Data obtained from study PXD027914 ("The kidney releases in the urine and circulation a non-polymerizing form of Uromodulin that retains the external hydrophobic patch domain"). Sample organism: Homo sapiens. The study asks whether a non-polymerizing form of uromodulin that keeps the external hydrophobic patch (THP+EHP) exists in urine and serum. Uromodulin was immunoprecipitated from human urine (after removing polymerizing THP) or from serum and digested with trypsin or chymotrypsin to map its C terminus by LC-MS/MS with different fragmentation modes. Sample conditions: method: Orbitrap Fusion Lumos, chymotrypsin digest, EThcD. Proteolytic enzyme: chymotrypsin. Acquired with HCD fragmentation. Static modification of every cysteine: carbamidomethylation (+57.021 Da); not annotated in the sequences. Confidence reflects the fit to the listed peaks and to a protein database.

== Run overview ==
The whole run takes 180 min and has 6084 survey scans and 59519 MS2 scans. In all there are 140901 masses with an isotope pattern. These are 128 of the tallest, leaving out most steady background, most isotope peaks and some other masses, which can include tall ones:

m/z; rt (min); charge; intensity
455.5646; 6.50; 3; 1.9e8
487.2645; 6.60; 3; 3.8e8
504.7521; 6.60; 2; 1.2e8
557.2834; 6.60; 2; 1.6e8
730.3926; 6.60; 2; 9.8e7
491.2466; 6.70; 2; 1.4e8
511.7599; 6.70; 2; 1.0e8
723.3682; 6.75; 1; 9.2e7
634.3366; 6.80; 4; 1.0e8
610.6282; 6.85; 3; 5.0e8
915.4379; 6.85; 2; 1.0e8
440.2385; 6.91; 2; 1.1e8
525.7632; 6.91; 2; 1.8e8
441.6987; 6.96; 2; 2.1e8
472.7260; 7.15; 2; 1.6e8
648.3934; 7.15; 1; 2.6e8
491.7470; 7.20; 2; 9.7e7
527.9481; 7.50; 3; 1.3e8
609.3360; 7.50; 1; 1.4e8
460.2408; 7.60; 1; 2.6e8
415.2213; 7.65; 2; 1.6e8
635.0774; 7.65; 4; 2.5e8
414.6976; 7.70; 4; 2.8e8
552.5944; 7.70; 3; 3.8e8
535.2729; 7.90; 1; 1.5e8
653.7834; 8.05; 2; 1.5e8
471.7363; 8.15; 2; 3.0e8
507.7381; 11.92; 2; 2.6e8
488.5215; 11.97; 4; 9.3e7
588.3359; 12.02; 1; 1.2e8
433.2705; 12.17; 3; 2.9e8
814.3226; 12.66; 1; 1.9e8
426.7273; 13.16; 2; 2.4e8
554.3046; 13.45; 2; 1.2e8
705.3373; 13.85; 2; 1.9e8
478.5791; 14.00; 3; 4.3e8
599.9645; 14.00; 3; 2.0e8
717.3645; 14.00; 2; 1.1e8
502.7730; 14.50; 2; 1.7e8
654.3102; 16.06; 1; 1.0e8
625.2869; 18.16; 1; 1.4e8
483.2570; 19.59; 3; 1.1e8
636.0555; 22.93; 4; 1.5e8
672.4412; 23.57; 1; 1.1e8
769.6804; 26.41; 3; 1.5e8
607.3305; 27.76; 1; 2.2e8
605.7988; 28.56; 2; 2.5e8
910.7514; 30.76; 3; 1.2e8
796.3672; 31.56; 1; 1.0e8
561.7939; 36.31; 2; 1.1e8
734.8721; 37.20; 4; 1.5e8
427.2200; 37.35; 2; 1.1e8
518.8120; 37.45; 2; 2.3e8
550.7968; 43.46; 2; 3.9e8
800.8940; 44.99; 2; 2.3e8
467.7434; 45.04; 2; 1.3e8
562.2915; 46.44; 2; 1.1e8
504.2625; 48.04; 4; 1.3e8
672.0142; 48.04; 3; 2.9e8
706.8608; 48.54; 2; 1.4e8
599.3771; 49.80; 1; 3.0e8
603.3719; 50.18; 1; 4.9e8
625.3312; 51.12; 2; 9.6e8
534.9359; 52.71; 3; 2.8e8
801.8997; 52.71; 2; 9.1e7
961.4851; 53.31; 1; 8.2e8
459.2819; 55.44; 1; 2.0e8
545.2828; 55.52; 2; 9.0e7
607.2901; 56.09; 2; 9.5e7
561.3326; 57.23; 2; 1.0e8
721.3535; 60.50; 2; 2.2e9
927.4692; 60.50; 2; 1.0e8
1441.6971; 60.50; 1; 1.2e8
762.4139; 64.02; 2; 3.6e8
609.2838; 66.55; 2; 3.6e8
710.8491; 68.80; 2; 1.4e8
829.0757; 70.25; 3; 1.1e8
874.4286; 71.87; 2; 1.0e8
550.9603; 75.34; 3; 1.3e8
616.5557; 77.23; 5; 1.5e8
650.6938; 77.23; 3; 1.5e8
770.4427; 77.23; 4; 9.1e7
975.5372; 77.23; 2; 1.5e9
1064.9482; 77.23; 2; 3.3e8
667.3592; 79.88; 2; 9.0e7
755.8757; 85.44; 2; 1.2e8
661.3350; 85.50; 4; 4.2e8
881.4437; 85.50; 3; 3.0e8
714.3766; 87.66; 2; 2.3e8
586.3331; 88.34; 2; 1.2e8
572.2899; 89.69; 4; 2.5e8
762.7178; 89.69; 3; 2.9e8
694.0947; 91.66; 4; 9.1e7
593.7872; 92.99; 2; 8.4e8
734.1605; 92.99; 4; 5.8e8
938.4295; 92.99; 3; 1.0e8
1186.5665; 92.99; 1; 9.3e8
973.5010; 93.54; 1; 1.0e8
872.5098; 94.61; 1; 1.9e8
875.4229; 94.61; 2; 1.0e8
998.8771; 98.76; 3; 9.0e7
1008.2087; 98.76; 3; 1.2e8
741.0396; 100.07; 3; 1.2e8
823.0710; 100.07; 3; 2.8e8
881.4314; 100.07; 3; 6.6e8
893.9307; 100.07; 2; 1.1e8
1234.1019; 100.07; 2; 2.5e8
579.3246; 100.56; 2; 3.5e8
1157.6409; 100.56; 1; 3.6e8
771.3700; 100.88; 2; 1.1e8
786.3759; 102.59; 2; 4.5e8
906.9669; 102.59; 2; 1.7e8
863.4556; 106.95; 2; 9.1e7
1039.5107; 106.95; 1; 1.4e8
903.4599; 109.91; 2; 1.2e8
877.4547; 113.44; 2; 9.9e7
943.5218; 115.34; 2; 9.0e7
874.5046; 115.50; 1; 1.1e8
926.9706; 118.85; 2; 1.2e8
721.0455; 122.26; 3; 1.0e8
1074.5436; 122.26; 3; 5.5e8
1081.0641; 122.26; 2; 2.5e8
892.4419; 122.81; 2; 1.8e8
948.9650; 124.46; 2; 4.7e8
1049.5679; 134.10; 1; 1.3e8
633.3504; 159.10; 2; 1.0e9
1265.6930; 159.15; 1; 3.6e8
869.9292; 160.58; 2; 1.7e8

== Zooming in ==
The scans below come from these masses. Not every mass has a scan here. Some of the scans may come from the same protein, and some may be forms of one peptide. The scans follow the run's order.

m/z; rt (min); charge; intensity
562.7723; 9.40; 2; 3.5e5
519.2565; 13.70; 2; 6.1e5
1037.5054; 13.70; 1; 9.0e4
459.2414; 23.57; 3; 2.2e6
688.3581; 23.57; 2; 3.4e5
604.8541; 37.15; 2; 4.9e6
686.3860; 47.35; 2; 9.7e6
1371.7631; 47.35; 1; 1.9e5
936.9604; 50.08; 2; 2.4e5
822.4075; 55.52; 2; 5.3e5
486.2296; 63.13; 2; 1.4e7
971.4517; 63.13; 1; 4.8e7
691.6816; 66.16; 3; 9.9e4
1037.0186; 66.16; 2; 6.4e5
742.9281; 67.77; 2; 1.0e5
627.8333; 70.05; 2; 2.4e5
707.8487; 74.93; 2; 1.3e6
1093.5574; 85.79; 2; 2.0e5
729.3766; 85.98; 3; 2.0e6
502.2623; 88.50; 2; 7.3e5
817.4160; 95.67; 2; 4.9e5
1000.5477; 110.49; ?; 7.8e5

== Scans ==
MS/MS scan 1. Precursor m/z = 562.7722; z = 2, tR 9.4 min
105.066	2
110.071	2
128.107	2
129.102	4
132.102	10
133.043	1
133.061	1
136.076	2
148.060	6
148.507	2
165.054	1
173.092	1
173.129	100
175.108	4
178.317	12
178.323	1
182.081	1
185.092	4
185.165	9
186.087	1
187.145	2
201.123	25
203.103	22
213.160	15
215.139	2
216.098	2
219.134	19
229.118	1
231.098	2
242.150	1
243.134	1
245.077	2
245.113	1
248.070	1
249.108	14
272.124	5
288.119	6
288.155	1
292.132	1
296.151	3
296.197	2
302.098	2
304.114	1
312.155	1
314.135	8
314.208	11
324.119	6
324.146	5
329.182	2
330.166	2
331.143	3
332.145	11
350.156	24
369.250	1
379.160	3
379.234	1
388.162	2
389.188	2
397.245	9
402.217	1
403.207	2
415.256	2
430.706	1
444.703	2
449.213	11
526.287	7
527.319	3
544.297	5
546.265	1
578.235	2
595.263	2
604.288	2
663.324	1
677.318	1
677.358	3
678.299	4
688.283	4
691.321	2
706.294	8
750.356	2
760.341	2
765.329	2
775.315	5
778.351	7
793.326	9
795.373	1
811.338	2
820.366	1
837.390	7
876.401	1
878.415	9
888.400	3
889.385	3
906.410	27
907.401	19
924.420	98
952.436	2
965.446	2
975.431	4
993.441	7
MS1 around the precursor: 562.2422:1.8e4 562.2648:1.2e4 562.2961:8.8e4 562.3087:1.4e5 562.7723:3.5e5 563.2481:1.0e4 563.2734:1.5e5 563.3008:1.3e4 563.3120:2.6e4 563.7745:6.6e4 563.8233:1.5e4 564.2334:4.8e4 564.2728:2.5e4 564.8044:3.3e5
Hits:
#1 SISCRSSQSL | 99%
Protein: Immunoglobulin kappa variable 2D-28 (IGKV2D-28, P01615) (or a close relative)
Interpreted peaks: y1 = 132.102 | immonium C(cam) = 133.043 | a2 = 173.129 | b2 = 201.123 | internal SQ = 216.098 | y2 = 219.134 | internal SC = 248.070 | b3 = 288.155 | y3-H2O = 329.182 | y3-NH3 = 330.166 | b8-H2O++ = 444.703 | b5 = 604.288 | a6 = 663.324 | y6 = 677.358 | b6 = 691.321 | a7 = 750.356 | b7-H2O = 760.341 | b7 = 778.351 | y7-NH3 = 820.366 | y7 = 837.390 | a8 = 878.415 | b8-H2O = 888.400 | b8-NH3 = 889.385 | b8 = 906.410 | y8-NH3 = 907.401 | y8 = 924.420 | a9 = 965.446 | b9-H2O = 975.431 | b9 = 993.441

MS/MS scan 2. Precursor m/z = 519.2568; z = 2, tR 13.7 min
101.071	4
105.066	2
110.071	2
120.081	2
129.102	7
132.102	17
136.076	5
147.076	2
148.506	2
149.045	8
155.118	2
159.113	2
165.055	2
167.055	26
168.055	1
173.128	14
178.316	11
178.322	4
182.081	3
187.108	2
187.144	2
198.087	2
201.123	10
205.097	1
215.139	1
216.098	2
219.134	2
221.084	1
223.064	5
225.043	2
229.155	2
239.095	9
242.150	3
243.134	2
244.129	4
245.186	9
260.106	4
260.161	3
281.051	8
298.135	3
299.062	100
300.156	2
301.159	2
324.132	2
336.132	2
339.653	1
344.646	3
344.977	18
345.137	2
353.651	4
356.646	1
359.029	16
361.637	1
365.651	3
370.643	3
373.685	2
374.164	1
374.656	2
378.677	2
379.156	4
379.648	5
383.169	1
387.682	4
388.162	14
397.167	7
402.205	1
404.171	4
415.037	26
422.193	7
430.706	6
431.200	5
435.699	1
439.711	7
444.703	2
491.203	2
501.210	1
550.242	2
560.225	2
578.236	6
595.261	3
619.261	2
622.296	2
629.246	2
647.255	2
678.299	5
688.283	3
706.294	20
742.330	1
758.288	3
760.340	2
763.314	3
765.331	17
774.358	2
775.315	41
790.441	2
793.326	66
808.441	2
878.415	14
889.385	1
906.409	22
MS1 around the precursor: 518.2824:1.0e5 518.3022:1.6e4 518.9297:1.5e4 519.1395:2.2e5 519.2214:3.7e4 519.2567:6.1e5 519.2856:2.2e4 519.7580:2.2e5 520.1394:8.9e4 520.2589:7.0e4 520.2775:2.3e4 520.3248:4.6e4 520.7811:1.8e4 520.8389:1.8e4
Hits:
#1 SCRSSQSLL | 99%
Protein: Immunoglobulin kappa variable 2D-28 (IGKV2D-28, P01615) (or a close relative)
Interpreted peaks: immonium Q = 101.071 | y1 = 132.102 | y2 = 245.186 | b6-H2O++ = 344.646 | b6-NH3++ = 345.137 | b6++ = 353.651 | b7-H2O++ = 388.162 | b7++ = 397.167 | b3 = 404.171 | b8-H2O++ = 444.703 | b4 = 491.203 | a5 = 550.242 | b5-H2O = 560.225 | b5 = 578.236 | a6 = 678.299 | b6-H2O = 688.283 | b6 = 706.294 | a7 = 765.331 | b7-H2O = 775.315 | y7 = 790.441 | b7 = 793.326 | a8 = 878.415 | b8-NH3 = 889.385 | b8 = 906.409

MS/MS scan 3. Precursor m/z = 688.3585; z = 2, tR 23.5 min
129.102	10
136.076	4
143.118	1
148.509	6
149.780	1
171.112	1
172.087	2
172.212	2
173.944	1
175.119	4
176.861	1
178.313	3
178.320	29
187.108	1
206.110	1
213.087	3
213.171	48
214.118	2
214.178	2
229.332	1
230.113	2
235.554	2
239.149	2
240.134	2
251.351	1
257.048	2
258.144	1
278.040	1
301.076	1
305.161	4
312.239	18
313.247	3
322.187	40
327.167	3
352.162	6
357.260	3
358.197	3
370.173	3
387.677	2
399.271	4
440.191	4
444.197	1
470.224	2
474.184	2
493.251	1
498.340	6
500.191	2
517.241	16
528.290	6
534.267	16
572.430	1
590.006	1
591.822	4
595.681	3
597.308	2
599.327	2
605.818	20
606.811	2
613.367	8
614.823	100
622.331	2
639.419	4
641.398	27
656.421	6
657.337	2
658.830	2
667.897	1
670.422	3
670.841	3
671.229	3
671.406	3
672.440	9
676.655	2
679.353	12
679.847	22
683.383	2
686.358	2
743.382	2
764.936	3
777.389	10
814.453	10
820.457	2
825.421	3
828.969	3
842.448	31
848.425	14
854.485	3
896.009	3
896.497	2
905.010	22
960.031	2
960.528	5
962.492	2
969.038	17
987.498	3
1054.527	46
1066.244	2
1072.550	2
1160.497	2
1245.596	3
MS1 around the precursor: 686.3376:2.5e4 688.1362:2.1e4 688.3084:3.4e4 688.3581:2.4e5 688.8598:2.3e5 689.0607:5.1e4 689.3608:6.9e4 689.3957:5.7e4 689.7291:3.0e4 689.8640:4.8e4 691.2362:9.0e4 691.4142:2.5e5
Hits:
#1 LGSNRASGVPDRF | 99%
Protein: Immunoglobulin kappa variable 2D-28 (IGKV2D-28, P01615)
Interpreted peaks: a2 = 143.118 | b2 = 171.112 | b3-H2O = 240.134 | b3 = 258.144 | y2-NH3 = 305.161 | y2 = 322.187 | y4-NH3 = 517.241 | b5 = 528.290 | y4 = 534.267 | b12-NH3++ = 597.308 | b6 = 599.327 | b12++ = 605.818 | precursor-H2O++ = 679.353 | precursor-NH3++ = 679.847 | b7 = 686.358 | b8 = 743.382 | y7 = 777.389 | a9 = 814.453 | b9-NH3 = 825.421 | b9 = 842.448 | y8 = 848.425 | y9-NH3 = 987.498 | b11 = 1054.527 | y12-NH3 = 1245.596

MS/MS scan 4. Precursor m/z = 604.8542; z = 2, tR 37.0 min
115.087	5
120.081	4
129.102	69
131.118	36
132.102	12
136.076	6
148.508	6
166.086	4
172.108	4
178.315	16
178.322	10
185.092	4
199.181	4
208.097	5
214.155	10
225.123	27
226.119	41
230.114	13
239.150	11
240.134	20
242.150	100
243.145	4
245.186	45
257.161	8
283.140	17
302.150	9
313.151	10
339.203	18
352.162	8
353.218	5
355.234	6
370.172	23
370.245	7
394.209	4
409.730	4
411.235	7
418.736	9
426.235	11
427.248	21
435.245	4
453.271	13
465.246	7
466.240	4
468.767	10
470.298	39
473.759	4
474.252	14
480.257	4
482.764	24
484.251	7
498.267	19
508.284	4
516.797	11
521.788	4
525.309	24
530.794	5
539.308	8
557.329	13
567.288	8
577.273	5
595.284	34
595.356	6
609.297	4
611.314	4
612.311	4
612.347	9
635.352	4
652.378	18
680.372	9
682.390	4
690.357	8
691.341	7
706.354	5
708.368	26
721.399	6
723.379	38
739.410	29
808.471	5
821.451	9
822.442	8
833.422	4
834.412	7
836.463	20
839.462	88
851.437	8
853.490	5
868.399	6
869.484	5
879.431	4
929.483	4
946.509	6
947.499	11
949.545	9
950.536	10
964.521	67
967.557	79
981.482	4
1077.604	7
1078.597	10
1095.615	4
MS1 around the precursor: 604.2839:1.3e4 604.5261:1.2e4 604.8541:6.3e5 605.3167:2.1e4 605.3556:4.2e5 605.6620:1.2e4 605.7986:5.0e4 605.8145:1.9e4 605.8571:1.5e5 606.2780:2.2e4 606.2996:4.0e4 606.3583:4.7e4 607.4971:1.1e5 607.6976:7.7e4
Hits:
#1 LQKPGQSPQLL | 99%
Protein: Immunoglobulin kappa variable 2D-28 (IGKV2D-28, P01615) (or a close relative)
Interpreted peaks: y1 = 132.102 | internal SP = 185.092 | a2 = 214.155 | b2-NH3 = 225.123 | internal PQ = 226.119 | b2 = 242.150 | y2 = 245.186 | internal QK = 257.161 | internal PGQ = 283.140 | internal QSP = 313.151 | internal PQL = 339.203 | b3-NH3 = 353.218 | y3-H2O = 355.234 | internal PGQS = 370.172 | b3 = 370.245 | b8-H2O++ = 409.730 | internal QKPG = 411.235 | b8++ = 418.736 | internal SPQL = 426.235 | y4-NH3 = 453.271 | y4 = 470.298 | b9-H2O++ = 473.759 | b9-NH3++ = 474.252 | b9++ = 482.764 | b10-NH3++ = 530.794 | b10++ = 539.308 | y5 = 557.329 | internal PGQSPQ = 595.284 | b6-NH3 = 635.352 | b6 = 652.378 | b7-H2O = 721.399 | b7 = 739.410 | a8 = 808.471 | y8-H2O = 821.451 | y8-NH3 = 822.442 | b8 = 836.463 | y8 = 839.462 | b9-H2O = 946.509 | b9-NH3 = 947.499 | y9-H2O = 949.545 | y9-NH3 = 950.536 | b9 = 964.521 | y9 = 967.557 | b10 = 1077.604 | y10-NH3 = 1078.597 | y10 = 1095.615

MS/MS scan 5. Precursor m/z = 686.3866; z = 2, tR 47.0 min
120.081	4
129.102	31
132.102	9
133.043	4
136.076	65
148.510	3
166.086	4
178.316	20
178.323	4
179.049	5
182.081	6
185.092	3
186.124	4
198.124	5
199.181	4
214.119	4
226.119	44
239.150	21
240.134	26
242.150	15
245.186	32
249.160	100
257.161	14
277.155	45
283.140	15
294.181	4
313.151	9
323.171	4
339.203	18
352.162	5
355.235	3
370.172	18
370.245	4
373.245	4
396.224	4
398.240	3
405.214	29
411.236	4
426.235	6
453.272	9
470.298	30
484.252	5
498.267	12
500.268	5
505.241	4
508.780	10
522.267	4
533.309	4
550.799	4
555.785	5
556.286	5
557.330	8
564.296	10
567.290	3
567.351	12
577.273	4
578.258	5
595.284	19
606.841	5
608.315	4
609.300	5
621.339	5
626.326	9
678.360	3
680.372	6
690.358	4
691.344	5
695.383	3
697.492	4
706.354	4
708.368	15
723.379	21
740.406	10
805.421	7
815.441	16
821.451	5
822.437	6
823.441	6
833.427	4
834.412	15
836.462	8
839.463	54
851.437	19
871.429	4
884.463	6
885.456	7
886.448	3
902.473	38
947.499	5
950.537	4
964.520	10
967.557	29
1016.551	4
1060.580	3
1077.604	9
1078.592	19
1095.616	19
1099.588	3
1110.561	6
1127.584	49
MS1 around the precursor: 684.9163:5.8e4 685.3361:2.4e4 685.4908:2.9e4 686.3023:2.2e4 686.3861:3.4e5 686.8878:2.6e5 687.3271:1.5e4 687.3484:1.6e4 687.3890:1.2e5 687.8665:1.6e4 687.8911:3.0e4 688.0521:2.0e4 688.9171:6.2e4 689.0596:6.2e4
Compared with scan 4, the neutral mass is about 163.06 Da heavier. Shared peaks include scan 4's y1, y2, y4, y5, y8, y9 and y10. Moved by the same mass, divided by the ion's charge: scan 4's b2 to 405.214 (b3 here), b3 to 533.309 (b4 here), b6 to 815.441 (b7 here), b7 to 902.473 (b8 here), b8++ to 500.268 (b9++ here).
Hits:
#1 YLQKPGQSPQLL | 99%
Protein: Immunoglobulin kappa variable 2D-28 (IGKV2D-28, P01615) (or a close relative)
Interpreted peaks: y1 = 132.102 | immonium Y = 136.076 | internal SP = 185.092 | internal PQ-CO = 198.124 | internal PQ = 226.119 | internal LQ = 242.150 | y2 = 245.186 | a2 = 249.160 | internal QK = 257.161 | b2 = 277.155 | internal PGQ = 283.140 | internal QSP = 313.151 | internal PQL = 339.203 | y3-H2O = 355.235 | internal PGQS = 370.172 | internal LQK = 370.245 | y3 = 373.245 | b3 = 405.214 | internal QKPG = 411.236 | internal SPQL = 426.235 | y4-NH3 = 453.272 | y4 = 470.298 | b9++ = 500.268 | b4 = 533.309 | b10-NH3++ = 555.785 | b10-NH3++ M+1 = 556.286 | y5 = 557.330 | b10++ = 564.296 | internal PGQSPQ = 595.284 | b7 = 815.441 | y8-H2O = 821.451 | y8-NH3 = 822.437 | y8 = 839.463 | b8-H2O = 884.463 | b8 = 902.473 | y9-NH3 = 950.537 | y9 = 967.557 | y10-H2O = 1077.604 | y10-NH3 = 1078.592 | y10 = 1095.616 | a10 = 1099.588 | b10-NH3 = 1110.561 | b10 = 1127.584

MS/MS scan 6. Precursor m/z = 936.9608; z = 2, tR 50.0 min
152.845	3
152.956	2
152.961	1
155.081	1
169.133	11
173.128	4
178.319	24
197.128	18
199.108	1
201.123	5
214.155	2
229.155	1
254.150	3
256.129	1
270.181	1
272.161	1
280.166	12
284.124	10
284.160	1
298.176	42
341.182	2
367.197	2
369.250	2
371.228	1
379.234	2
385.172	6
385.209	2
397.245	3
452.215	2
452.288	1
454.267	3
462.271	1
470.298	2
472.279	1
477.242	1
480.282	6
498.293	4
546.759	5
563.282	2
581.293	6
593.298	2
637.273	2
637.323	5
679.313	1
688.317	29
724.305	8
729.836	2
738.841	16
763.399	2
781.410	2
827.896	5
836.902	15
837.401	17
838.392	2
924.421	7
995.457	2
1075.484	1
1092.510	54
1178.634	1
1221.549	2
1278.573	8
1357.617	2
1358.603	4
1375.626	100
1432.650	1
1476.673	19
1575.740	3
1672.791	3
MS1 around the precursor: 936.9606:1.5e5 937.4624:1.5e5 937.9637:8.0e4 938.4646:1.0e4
Hits:
#1 SLPVTPGEPASISCRSSQ | 99%
Protein: Immunoglobulin kappa variable 2D-28 (IGKV2D-28, P01615) (or a close relative)
Interpreted peaks: internal PG = 155.081 | internal PV-CO = 169.133 | a2 = 173.128 | internal PV = 197.128 | internal TP = 199.108 | b2 = 201.123 | internal ASI-H2O = 254.150 | internal TPG = 256.129 | a3 = 270.181 | internal ASI = 272.161 | b3-H2O = 280.166 | internal PGE = 284.124 | b3 = 298.176 | a4 = 369.250 | b4-H2O = 379.234 | internal TPGE = 385.172 | b4 = 397.245 | internal PGEPA = 452.215 | a5 = 470.298 | y4 = 477.242 | b5-H2O = 480.282 | b5 = 498.293 | y10++ = 546.759 | internal PVTPGE = 581.293 | y5 = 637.273 | y13-H2O++ = 679.313 | y13++ = 688.317 | y6 = 724.305 | y14-H2O++ = 729.836 | y14++ = 738.841 | b8-H2O = 763.399 | b8 = 781.410 | y16-H2O++ = 827.896 | y16++ = 836.902 | y16++ M+1 = 837.401 | y8 = 924.421 | y9 = 995.457 | y10-NH3 = 1075.484 | y10 = 1092.510 | y11 = 1221.549 | y12 = 1278.573 | y13-H2O = 1357.617 | y13-NH3 = 1358.603 | y13 = 1375.626 | y14 = 1476.673 | y15 = 1575.740 | y16 = 1672.791

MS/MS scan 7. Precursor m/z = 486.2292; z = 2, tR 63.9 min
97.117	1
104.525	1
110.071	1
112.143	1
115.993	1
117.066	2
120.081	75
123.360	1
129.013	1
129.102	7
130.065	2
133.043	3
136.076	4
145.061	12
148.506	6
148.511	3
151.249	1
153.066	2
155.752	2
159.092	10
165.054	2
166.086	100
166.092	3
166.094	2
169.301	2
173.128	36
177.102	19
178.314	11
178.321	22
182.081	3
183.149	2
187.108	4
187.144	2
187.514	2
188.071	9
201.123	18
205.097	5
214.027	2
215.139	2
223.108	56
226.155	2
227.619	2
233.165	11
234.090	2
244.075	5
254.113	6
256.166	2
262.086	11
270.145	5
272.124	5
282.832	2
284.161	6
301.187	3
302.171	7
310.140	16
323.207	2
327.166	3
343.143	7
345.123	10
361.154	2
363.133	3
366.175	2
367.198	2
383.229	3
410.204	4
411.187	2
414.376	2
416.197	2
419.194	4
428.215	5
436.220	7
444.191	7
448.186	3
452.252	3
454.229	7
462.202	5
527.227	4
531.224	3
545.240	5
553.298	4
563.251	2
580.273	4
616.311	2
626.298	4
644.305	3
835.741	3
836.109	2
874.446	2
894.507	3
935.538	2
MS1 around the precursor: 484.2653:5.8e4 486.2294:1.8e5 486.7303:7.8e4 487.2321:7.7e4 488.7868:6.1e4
Hits:
#1 SITCTVSGF | 99%
Interpreted peaks: internal SG-CO = 117.066 | immonium F = 120.081 | immonium C(cam) = 133.043 | internal SG = 145.061 | y1 = 166.086 | a2 = 173.128 | internal VS = 187.108 | internal IT-CO = 187.144 | b2 = 201.123 | y2-H2O = 205.097 | internal IT = 215.139 | y2 = 223.108 | internal TC-CO = 234.090 | internal TC-H2O = 244.075 | internal TC = 262.086 | b3-H2O = 284.161 | b3 = 302.171 | y3 = 310.140 | internal CTV-H2O = 343.143 | internal TCT-H2O = 345.123 | internal CTV = 361.154 | internal TCT = 363.133 | b4-H2O = 444.191 | internal CTVS = 448.186 | b4 = 462.202 | b5-H2O = 545.240 | b5 = 563.251 | b6-H2O = 644.305

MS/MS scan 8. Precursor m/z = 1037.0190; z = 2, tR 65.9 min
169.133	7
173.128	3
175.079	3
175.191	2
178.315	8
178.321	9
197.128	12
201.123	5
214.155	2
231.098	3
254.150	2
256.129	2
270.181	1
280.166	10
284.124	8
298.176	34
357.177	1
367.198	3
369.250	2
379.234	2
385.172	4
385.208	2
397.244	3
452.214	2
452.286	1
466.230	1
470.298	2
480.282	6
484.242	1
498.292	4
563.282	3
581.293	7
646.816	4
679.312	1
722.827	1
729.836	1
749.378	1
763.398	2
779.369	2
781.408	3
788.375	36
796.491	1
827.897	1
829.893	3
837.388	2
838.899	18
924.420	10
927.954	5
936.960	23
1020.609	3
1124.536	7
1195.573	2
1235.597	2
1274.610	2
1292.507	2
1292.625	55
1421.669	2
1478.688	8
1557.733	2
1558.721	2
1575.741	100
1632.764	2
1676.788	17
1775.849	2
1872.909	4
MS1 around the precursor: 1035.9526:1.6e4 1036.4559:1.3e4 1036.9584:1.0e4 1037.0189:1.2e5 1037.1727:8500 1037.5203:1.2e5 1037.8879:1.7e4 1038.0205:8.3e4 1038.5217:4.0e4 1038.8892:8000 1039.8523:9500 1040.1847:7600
Relative to scan 6, this peptide measures about 200.12 Da heavier. Recurring here: that scan's b2, b3, b4, b5 and b8. Moved by the same mass: that scan's y5 to 837.388 (y7 here), y6 to 924.420 (y8 here), y8 to 1124.536 (y10 here), y9 to 1195.573 (y11 here), y10 to 1292.625 (y12 here).
Hits:
#1 SLPVTPGEPASISCRSSQSL | 99%
Protein: Immunoglobulin kappa variable 2D-28 (IGKV2D-28, P01615) (or a close relative)
Interpreted peaks: internal PV-CO = 169.133 | a2 = 173.128 | internal PV = 197.128 | b2 = 201.123 | internal TPG = 256.129 | a3 = 270.181 | b3-H2O = 280.166 | internal PGE = 284.124 | b3 = 298.176 | a4 = 369.250 | b4-H2O = 379.234 | internal TPGE = 385.172 | b4 = 397.244 | internal PGEPA = 452.214 | a5 = 470.298 | b5-H2O = 480.282 | b5 = 498.292 | internal PVTPGE = 581.293 | y12++ = 646.816 | b8-H2O = 763.398 | y15-H2O++ = 779.369 | b8 = 781.408 | y15++ = 788.375 | y16-H2O++ = 829.893 | y7 = 837.388 | y16++ = 838.899 | y8 = 924.420 | b18++ = 927.954 | y18++ = 936.960 | y10 = 1124.536 | y11 = 1195.573 | y12-H2O = 1274.610 | y12 = 1292.625 | y13 = 1421.669 | y14 = 1478.688 | y15-H2O = 1557.733 | y15-NH3 = 1558.721 | y15 = 1575.741 | y16 = 1676.788 | y17 = 1775.849 | y18 = 1872.909

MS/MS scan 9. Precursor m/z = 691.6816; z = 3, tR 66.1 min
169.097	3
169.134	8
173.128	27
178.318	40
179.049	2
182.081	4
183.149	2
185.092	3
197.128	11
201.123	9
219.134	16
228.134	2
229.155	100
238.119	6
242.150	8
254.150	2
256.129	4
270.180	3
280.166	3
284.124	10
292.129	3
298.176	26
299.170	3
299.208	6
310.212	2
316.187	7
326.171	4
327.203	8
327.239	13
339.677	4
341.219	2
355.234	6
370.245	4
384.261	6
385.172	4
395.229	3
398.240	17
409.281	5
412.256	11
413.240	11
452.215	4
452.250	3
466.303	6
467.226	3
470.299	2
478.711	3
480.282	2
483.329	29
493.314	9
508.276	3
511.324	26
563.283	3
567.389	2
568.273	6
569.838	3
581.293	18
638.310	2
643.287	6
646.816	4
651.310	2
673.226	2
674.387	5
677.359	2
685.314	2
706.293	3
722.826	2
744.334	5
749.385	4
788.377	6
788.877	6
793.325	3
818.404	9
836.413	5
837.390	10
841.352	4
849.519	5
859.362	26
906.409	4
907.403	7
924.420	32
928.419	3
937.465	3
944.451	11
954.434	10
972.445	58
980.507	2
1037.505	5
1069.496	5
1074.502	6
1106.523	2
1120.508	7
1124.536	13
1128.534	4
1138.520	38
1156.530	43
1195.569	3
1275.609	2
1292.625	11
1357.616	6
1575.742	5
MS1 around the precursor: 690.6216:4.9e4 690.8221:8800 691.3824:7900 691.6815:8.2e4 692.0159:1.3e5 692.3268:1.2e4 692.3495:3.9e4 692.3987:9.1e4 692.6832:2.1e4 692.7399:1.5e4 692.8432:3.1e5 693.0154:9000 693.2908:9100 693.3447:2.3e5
The same neutral mass as scan 8, at another charge and at about the same time. Recurring here: scan 8's y7, y8, y10, y11, y12, y12++, y15 and y15++.
Hits:
#1 SLPVTPGEPASISCRSSQSL | 99%
Protein: Immunoglobulin kappa variable 2D-28 (IGKV2D-28, P01615) (or a close relative)
Interpreted peaks: a2 = 173.128 | b2 = 201.123 | y2 = 219.134 | internal TPG-H2O = 238.119 | internal TPG = 256.129 | a3 = 270.180 | b3-H2O = 280.166 | internal PGE = 284.124 | b3 = 298.176 | internal LPV = 310.212 | internal TPGE = 385.172 | internal PVTP = 395.229 | internal PGEPA = 452.215 | internal PVTPG = 452.250 | b5-H2O = 480.282 | internal PVTPGE = 581.293 | y12-NH3++ = 638.310 | y12++ = 646.816 | y6 = 677.359 | y15++ = 788.377 | y15++ M+1 = 788.877 | y7 = 837.390 | y8-H2O = 906.409 | y8 = 924.420 | y9 = 1037.505 | y10-H2O = 1106.523 | y10 = 1124.536 | y11 = 1195.569 | y12-NH3 = 1275.609 | y12 = 1292.625 | y15 = 1575.742

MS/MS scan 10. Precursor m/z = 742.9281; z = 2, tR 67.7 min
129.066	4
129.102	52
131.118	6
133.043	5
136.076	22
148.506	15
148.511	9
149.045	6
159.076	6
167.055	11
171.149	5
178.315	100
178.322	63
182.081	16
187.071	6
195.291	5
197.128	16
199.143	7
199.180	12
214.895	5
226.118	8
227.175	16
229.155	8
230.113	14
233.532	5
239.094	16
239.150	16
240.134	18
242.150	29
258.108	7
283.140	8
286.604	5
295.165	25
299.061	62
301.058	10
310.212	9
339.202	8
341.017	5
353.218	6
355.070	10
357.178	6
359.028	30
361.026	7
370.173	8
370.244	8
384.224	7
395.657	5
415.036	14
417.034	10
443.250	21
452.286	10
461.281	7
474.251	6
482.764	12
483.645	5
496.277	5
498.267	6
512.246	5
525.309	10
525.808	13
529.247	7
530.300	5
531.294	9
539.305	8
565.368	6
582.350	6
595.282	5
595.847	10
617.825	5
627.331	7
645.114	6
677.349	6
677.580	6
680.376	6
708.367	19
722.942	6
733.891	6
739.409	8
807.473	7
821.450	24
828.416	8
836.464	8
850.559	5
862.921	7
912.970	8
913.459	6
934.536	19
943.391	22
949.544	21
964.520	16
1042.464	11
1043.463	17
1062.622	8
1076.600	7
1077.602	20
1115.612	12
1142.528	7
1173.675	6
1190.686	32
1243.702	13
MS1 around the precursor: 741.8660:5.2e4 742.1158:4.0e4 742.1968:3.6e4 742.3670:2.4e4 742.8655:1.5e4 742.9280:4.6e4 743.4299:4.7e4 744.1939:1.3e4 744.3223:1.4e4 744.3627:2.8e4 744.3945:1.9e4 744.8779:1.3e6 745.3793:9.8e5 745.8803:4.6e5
Against scan 4, this peptide measures about 276.15 Da heavier. Shared peaks include scan 4's b2, b3, b7, b8, b9, b9++, b10 and b10++. Moved by the same mass: that scan's y8 to 1115.612 (y10 here), y9 to 1243.702 (y11 here).
Hits:
#1 LQKPGQSPQLLIY | 75%
#2 LQKPGQSPQLLLY | 25%
These differ only by I and L, which have the same mass.
Protein: Immunoglobulin kappa variable 2D-28 (IGKV2D-28, P01615) (or a close relative)
Interpreted peaks, assuming the first: immonium Y = 136.076 | y1 = 182.081 | b2 = 242.150 | internal PGQ = 283.140 | y2 = 295.165 | internal PQL = 339.202 | b3-NH3 = 353.218 | internal PGQS = 370.173 | b3 = 370.244 | internal PQLL = 452.286 | b9-NH3++ = 474.251 | b9++ = 482.764 | b10-H2O++ = 530.300 | b10++ = 539.305 | internal PQLLI = 565.368 | internal PGQSPQ = 595.282 | b11++ = 595.847 | b7 = 739.409 | b8 = 836.464 | b9 = 964.520 | b10 = 1077.602 | y10 = 1115.612 | b11 = 1190.686 | y11 = 1243.702

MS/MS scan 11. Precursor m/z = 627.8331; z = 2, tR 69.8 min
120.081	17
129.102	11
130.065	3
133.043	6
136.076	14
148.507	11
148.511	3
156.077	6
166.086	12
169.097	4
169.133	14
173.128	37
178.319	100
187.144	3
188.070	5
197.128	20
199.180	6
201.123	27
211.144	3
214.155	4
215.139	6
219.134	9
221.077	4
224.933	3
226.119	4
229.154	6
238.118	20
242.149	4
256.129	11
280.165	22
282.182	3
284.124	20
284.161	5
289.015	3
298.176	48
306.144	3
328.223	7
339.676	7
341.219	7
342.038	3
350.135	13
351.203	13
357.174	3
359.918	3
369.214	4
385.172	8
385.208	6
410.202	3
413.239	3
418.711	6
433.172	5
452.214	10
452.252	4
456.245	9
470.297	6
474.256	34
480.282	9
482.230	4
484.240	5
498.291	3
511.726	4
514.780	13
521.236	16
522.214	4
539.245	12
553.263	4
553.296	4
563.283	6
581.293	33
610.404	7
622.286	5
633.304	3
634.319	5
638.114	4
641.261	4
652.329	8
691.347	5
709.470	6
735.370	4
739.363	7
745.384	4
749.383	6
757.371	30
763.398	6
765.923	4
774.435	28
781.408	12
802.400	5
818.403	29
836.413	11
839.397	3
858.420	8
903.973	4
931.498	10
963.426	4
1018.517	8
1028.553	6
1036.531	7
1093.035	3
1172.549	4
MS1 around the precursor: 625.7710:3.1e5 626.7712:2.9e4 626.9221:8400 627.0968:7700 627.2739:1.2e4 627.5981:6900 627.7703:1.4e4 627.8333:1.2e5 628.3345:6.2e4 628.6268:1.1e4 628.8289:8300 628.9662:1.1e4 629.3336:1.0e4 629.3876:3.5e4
Relative to scan 6, the neutral mass is about 618.26 Da lighter. Recurring here: scan 6's b2, b3, b5 and b8. Shifted by that mass: scan 6's y10 to 474.256 (y5 here), y13 to 757.371 (y8 here), y14 to 858.420 (y9 here).
Hits:
#1 SLPVTPGEPASIS | 99%
Protein: Immunoglobulin kappa variable 2D-28 (IGKV2D-28, P01615) (or a close relative)
Interpreted peaks: a2 = 173.128 | b2 = 201.123 | y2 = 219.134 | internal TPG-H2O = 238.118 | internal TPG = 256.129 | b3-H2O = 280.165 | internal PGE = 284.124 | b3 = 298.176 | internal PASI = 369.214 | internal TPGE = 385.172 | internal PGEPA = 452.214 | internal PVTPG = 452.252 | y5-H2O = 456.245 | a5 = 470.297 | y5 = 474.256 | b5-H2O = 480.282 | b5 = 498.291 | internal PGEPAS = 539.245 | internal PVTPGE = 581.293 | y8-H2O = 739.363 | y8 = 757.371 | b8-H2O = 763.398 | b8 = 781.408 | y9 = 858.420 | b11-H2O = 1018.517 | b11 = 1036.531

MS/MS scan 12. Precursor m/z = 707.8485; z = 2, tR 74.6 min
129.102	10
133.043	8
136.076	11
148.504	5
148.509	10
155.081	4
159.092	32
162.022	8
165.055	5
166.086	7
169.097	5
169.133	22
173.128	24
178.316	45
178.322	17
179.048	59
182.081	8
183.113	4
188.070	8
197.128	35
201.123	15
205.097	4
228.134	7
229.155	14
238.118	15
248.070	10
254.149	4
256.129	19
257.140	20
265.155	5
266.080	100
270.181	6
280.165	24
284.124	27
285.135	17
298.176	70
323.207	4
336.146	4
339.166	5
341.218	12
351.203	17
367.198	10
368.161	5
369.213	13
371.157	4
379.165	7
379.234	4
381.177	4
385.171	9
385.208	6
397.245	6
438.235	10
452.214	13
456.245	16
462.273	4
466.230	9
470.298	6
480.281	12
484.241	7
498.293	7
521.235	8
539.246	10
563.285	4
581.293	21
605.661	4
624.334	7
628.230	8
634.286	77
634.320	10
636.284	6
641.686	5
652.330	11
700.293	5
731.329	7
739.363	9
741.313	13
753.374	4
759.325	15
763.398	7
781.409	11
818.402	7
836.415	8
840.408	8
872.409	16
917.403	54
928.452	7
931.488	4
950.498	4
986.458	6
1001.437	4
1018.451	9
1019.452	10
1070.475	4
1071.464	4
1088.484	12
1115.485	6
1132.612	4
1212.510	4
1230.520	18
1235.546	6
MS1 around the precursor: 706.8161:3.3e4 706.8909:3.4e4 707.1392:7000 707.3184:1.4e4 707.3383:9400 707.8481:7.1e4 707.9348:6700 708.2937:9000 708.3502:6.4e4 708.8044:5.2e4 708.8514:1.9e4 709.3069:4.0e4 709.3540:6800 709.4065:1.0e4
Against scan 11, this peptide measures about 160.03 Da heavier. The peaks in common include that scan's b2, b3, b5 and b8. Moved by the same mass: that scan's y2 to 379.165 (y3 here), y5 to 634.286 (y6 here), y8 to 917.403 (y9 here), y9 to 1018.451 (y10 here).
Hits:
#1 SLPVTPGEPASISC | 99%
Protein: Immunoglobulin kappa variable 2D-28 (IGKV2D-28, P01615) (or a close relative)
Interpreted peaks: immonium C(cam) = 133.043 | a2 = 173.128 | y1 = 179.048 | b2-H2O = 183.113 | b2 = 201.123 | internal TPG-H2O = 238.118 | y2-H2O = 248.070 | internal TPG = 256.129 | y2 = 266.080 | a3 = 270.181 | b3-H2O = 280.165 | internal PGE = 284.124 | b3 = 298.176 | internal PASI = 369.213 | y3 = 379.165 | b4-H2O = 379.234 | internal PGEP = 381.177 | internal TPGE = 385.171 | b4 = 397.245 | internal PGEPA = 452.214 | internal PASIS = 456.245 | a5 = 470.298 | b5-H2O = 480.281 | b5 = 498.293 | internal PGEPAS = 539.246 | internal PVTPGE = 581.293 | y6 = 634.286 | b8-H2O = 763.398 | b8 = 781.409 | y9 = 917.403 | b10-H2O = 931.488 | y10 = 1018.451 | y10 M+1 = 1019.452

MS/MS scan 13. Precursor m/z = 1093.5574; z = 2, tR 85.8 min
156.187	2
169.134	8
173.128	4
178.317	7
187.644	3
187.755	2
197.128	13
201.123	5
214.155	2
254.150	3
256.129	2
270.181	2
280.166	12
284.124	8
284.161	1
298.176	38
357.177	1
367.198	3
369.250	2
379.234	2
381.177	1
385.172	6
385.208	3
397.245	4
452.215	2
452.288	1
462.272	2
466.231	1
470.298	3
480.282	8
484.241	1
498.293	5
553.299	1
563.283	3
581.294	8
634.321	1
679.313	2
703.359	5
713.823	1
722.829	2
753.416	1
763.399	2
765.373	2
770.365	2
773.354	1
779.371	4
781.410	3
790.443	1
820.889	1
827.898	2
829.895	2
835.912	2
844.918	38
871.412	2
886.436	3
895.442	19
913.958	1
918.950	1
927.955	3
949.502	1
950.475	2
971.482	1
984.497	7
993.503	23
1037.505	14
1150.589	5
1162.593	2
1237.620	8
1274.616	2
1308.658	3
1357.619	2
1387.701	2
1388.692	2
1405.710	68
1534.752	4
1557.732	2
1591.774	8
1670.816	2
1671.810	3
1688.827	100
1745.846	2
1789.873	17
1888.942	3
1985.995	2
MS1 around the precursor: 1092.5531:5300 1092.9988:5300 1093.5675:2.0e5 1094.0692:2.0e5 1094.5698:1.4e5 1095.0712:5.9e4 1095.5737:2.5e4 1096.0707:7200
Relative to scan 8, this peptide measures about 113.08 Da heavier. Recurring here: that scan's b2, b3, b4, b5, b8 and b18++. Moved by the same mass: that scan's y7 to 950.475 (y8 here), y8 to 1037.505 (y9 here), y10 to 1237.620 (y11 here), y11 to 1308.658 (y12 here), y12 to 1405.710 (y13 here).
Hits:
#1 SLPVTPGEPASISCRSSQSLL | 99%
Protein: Immunoglobulin kappa variable 2D-28 (IGKV2D-28, P01615) (or a close relative)
Interpreted peaks: internal PV-CO = 169.134 | a2 = 173.128 | internal PV = 197.128 | b2 = 201.123 | internal TPG = 256.129 | a3 = 270.181 | b3-H2O = 280.166 | internal PGE = 284.124 | b3 = 298.176 | a4 = 369.250 | b4-H2O = 379.234 | internal PGEP = 381.177 | internal TPGE = 385.172 | b4 = 397.245 | internal PGEPA = 452.215 | a5 = 470.298 | b5-H2O = 480.282 | b5 = 498.293 | internal PVTPGE = 581.294 | y13++ = 703.359 | a8 = 753.416 | b8-H2O = 763.399 | b8 = 781.410 | y7 = 790.443 | y16-H2O++ = 835.912 | y16++ = 844.918 | y17-H2O++ = 886.436 | y17++ = 895.442 | b18-H2O++ = 918.950 | b18++ = 927.955 | b10 = 949.502 | y8 = 950.475 | y19-H2O++ = 984.497 | y19++ = 993.503 | y9 = 1037.505 | y10 = 1150.589 | y11 = 1237.620 | y12 = 1308.658 | y13-H2O = 1387.701 | y13-NH3 = 1388.692 | y13 = 1405.710 | y14 = 1534.752 | y15 = 1591.774 | y16-H2O = 1670.816 | y16-NH3 = 1671.810 | y16 = 1688.827 | y17 = 1789.873 | y18 = 1888.942 | y19 = 1985.995

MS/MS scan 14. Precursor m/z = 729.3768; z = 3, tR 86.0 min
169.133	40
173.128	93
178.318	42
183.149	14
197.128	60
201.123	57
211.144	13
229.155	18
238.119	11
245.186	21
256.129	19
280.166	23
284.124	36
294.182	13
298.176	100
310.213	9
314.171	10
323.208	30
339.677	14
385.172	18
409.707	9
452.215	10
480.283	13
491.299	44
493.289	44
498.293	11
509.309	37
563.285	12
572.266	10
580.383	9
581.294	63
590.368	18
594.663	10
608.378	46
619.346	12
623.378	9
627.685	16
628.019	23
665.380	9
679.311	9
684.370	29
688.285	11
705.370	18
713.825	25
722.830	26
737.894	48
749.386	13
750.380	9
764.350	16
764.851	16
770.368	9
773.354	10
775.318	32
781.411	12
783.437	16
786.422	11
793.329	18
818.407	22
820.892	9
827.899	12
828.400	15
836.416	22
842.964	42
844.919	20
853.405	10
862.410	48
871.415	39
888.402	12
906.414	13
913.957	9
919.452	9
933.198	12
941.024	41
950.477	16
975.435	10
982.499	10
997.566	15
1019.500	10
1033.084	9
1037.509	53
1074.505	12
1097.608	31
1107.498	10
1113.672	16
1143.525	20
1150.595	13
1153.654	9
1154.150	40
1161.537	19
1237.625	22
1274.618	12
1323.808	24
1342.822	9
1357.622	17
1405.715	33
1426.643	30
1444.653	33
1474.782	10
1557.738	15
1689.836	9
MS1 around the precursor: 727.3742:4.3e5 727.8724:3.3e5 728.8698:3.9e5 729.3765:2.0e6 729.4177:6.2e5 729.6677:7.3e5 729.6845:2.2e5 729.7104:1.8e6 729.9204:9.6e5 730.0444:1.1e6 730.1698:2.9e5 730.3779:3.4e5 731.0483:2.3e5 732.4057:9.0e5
Same neutral mass as scan 13, at another charge and at about the same time. Recurring here: scan 13's b5, b8, y8, y9, y10, y11, y13 and y16++.
Hits:
#1 SLPVTPGEPASISCRSSQSLL | 90%
Protein: Immunoglobulin kappa variable 2D-28 (IGKV2D-28, P01615) (or a close relative)
Interpreted peaks: a2 = 173.128 | b2 = 201.123 | internal TPG-H2O = 238.119 | y2 = 245.186 | internal TPG = 256.129 | b3-H2O = 280.166 | internal PGE = 284.124 | b3 = 298.176 | internal LPV = 310.213 | internal TPGE = 385.172 | internal PGEPA = 452.215 | b5-H2O = 480.283 | b5 = 498.293 | internal PVTPGE = 581.294 | b8 = 781.411 | y16++ = 844.919 | b18-NH3++ = 919.452 | y8 = 950.477 | y9-H2O = 1019.500 | y9 = 1037.509 | y10 = 1150.595 | y11 = 1237.625 | y13 = 1405.715

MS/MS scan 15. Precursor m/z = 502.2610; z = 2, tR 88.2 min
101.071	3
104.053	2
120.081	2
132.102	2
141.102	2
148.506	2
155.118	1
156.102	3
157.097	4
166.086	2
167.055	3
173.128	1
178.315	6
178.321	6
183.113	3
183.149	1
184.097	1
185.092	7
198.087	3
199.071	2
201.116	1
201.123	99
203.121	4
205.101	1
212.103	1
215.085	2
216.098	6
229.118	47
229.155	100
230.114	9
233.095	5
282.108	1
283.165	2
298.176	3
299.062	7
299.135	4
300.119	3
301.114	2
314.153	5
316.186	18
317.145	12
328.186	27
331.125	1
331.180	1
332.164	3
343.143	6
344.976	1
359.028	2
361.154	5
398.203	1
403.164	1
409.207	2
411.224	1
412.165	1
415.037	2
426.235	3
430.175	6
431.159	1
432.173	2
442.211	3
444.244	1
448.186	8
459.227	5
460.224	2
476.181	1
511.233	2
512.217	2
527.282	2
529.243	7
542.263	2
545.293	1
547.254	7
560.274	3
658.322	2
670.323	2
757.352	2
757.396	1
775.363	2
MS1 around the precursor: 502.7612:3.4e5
Hits:
#1 DIVMTQSPL | 99%
Protein: Immunoglobulin kappa variable 2D-28 (IGKV2D-28, P01615)
Interpreted peaks: immonium Q = 101.071 | immonium M = 104.053 | y1 = 132.102 | internal SP-CO = 157.097 | internal SP = 185.092 | internal QS-H2O = 198.087 | a2 = 201.123 | internal MT-CO = 205.101 | internal TQ-H2O = 212.103 | internal MT-H2O = 215.085 | internal QS = 216.098 | b2 = 229.118 | y2 = 229.155 | internal TQ = 230.114 | internal MT = 233.095 | y3-H2O = 298.176 | internal TQS-H2O = 299.135 | internal VMT-H2O = 314.153 | y3 = 316.186 | internal TQS = 317.145 | b3 = 328.186 | internal VMT = 332.164 | internal MTQ-H2O = 343.143 | internal MTQ = 361.154 | y4-H2O = 426.235 | y4 = 444.244 | internal MTQS = 448.186 | b4 = 459.227 | internal VMTQ = 460.224 | y5-H2O = 527.282 | b5-H2O = 542.263 | y5 = 545.293 | b5 = 560.274 | y6-H2O = 658.322 | b6-H2O = 670.323 | b7-H2O = 757.352 | y7-H2O = 757.396 | b7 = 775.363

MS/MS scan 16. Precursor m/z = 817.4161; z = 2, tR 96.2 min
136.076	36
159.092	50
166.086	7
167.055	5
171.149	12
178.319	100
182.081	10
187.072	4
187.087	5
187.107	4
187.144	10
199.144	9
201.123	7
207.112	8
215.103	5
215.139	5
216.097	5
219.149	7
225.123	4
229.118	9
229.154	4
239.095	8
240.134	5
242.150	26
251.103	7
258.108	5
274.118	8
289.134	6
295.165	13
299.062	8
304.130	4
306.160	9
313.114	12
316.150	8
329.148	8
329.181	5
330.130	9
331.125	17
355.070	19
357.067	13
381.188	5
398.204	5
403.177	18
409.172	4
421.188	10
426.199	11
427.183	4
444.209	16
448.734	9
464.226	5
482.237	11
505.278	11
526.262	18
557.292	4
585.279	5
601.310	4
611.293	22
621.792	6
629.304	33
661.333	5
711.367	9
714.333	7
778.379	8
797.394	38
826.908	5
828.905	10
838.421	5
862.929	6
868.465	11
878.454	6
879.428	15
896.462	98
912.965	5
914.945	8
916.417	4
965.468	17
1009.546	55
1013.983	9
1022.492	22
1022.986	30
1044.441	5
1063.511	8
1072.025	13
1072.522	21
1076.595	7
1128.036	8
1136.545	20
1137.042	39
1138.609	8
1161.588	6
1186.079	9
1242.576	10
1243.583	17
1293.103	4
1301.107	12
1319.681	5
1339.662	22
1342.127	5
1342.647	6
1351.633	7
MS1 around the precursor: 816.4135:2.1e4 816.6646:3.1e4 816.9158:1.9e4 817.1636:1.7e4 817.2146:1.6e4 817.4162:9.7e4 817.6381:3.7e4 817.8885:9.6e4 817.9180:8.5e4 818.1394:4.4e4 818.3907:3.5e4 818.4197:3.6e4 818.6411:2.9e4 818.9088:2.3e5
Hits:
#1 SGVHTFPAVLQSDLY | 99%
Interpreted peaks: immonium Y = 136.076 | y1 = 182.081 | y2 = 295.165 | internal QSD-H2O = 313.114 | internal SDL = 316.150 | internal LQS = 329.181 | internal QSD = 331.125 | b4 = 381.188 | internal LQSD = 444.209 | b9++ = 448.734 | b5-H2O = 464.226 | b5 = 482.237 | b10++ = 505.278 | a6 = 601.310 | b6-H2O = 611.293 | b6 = 629.304 | b13-H2O++ = 661.333 | b8 = 797.394 | a9 = 868.465 | b9-H2O = 878.454 | b9 = 896.462 | b10 = 1009.546 | b13 = 1339.662

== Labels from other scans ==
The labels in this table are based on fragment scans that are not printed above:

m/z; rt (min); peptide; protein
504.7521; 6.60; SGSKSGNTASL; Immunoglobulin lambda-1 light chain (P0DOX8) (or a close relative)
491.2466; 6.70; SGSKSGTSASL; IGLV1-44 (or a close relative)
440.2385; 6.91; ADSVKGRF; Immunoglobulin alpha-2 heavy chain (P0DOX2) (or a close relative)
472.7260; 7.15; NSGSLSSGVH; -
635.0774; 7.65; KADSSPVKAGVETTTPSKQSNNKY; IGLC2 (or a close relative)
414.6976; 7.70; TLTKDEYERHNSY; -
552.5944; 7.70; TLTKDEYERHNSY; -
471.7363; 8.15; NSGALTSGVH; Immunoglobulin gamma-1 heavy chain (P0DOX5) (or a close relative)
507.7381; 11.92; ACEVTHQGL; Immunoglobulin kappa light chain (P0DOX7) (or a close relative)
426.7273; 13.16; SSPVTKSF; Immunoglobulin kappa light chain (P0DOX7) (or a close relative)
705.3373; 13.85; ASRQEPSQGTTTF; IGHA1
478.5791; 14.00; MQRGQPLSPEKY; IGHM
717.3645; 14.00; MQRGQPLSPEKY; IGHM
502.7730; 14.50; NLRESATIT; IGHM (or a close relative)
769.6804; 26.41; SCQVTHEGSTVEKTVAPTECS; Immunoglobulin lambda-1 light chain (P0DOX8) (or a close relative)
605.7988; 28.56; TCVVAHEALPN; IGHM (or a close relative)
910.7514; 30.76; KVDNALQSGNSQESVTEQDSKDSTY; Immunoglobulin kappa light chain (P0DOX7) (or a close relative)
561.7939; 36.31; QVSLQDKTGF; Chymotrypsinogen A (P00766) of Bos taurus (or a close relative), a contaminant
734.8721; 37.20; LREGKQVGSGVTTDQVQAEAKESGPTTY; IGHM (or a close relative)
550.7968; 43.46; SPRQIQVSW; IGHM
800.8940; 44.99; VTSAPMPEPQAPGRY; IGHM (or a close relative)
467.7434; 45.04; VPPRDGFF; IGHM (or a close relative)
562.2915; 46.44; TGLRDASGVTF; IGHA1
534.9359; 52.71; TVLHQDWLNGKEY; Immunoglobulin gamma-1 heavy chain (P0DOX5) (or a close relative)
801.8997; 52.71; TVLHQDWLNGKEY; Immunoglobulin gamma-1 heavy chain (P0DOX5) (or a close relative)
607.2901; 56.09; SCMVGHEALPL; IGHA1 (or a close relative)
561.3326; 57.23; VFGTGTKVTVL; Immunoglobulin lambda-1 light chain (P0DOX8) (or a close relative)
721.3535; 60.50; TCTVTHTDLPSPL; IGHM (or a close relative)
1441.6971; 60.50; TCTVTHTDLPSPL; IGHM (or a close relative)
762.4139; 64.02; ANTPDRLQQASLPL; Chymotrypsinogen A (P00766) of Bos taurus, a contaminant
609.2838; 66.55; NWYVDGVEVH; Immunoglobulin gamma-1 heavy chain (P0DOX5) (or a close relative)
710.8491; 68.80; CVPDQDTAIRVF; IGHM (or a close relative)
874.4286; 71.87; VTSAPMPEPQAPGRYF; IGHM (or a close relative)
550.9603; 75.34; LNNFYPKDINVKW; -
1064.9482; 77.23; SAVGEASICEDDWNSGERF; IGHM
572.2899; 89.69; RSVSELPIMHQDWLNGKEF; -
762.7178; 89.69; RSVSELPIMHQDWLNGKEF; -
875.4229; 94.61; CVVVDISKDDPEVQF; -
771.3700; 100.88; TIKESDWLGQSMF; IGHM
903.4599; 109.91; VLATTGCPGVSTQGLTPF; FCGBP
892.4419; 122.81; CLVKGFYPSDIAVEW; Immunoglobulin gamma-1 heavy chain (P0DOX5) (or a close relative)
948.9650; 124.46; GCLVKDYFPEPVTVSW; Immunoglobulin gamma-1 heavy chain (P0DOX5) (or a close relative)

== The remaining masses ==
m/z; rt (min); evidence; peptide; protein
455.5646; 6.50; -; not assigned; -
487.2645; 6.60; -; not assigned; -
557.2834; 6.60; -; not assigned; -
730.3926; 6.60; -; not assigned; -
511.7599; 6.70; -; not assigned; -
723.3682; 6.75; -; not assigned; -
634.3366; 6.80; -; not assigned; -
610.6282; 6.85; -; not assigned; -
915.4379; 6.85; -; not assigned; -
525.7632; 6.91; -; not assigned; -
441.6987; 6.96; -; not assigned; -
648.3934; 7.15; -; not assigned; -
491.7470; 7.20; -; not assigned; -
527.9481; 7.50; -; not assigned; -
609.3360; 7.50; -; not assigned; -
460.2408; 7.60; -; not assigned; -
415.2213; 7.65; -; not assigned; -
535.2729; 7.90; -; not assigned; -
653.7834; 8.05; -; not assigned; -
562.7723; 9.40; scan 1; SISCRSSQSL; IGKV2D-28 (or a close relative)
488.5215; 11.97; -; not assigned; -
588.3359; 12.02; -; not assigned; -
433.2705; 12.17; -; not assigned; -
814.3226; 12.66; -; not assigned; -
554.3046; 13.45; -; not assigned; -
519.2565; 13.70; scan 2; SCRSSQSLL; IGKV2D-28 (or a close relative)
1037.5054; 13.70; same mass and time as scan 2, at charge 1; SCRSSQSLL; IGKV2D-28 (or a close relative)
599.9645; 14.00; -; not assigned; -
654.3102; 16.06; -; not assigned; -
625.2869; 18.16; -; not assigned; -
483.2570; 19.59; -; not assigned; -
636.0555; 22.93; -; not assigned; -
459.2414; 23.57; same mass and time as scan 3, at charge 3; LGSNRASGVPDRF; IGKV2D-28
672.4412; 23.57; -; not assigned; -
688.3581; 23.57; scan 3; LGSNRASGVPDRF; IGKV2D-28
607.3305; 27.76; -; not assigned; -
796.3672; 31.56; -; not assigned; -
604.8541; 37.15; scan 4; LQKPGQSPQLL; IGKV2D-28 (or a close relative)
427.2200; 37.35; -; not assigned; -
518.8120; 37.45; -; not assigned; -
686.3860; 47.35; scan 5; YLQKPGQSPQLL; IGKV2D-28 (or a close relative)
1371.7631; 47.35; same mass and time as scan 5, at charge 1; YLQKPGQSPQLL; IGKV2D-28 (or a close relative)
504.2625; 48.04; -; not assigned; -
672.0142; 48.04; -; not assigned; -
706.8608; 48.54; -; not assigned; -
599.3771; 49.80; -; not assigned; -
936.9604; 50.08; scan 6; SLPVTPGEPASISCRSSQ; IGKV2D-28 (or a close relative)
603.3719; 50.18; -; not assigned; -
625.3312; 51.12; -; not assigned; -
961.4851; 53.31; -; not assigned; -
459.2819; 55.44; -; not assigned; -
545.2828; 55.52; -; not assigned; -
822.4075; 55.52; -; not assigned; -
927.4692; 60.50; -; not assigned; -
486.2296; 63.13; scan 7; SITCTVSGF; -
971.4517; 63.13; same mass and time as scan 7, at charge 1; SITCTVSGF; -
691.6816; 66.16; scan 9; SLPVTPGEPASISCRSSQSL; IGKV2D-28 (or a close relative)
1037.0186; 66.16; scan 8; SLPVTPGEPASISCRSSQSL; IGKV2D-28 (or a close relative)
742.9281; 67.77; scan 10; LQKPGQSPQLLIY (I or L uncertain); IGKV2D-28 (or a close relative)
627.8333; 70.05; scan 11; SLPVTPGEPASIS; IGKV2D-28 (or a close relative)
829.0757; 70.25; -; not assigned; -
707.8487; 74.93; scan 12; SLPVTPGEPASISC; IGKV2D-28 (or a close relative)
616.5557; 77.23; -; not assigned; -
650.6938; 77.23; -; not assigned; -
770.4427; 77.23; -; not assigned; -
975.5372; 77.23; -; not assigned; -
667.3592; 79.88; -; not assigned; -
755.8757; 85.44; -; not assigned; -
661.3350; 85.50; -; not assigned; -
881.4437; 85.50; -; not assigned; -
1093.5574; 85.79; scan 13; SLPVTPGEPASISCRSSQSLL; IGKV2D-28 (or a close relative)
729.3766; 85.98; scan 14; SLPVTPGEPASISCRSSQSLL; IGKV2D-28 (or a close relative)
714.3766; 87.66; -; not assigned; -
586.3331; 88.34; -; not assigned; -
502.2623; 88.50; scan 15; DIVMTQSPL; IGKV2D-28
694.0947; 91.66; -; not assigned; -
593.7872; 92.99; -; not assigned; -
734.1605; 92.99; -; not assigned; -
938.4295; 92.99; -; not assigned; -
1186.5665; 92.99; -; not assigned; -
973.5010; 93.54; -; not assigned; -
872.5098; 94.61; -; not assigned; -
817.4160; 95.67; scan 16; SGVHTFPAVLQSDLY; -
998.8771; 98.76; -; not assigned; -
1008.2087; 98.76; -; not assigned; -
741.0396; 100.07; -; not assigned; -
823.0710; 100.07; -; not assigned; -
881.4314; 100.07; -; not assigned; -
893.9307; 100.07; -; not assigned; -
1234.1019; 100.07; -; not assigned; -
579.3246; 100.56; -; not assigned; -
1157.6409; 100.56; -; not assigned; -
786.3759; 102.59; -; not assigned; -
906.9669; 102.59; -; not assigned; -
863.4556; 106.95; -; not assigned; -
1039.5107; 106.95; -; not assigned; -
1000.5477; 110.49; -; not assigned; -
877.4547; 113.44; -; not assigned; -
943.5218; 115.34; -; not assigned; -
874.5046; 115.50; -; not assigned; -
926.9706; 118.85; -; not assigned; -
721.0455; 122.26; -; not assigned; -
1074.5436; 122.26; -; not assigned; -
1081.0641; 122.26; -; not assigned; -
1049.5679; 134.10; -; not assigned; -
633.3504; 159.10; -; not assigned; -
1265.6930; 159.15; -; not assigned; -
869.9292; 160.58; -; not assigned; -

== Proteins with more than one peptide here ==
- Scans 1, 2, 3, 4, 5, 6, 8, 9, 10, 11, 12, 13, 14 and 15: 12 peptides of Immunoglobulin kappa variable 2D-28 (IGKV2D-28, P01615). These scans cover residues 21-50 and 61-87 of its 120 residues. 10 of the peptides could also come from a close relative.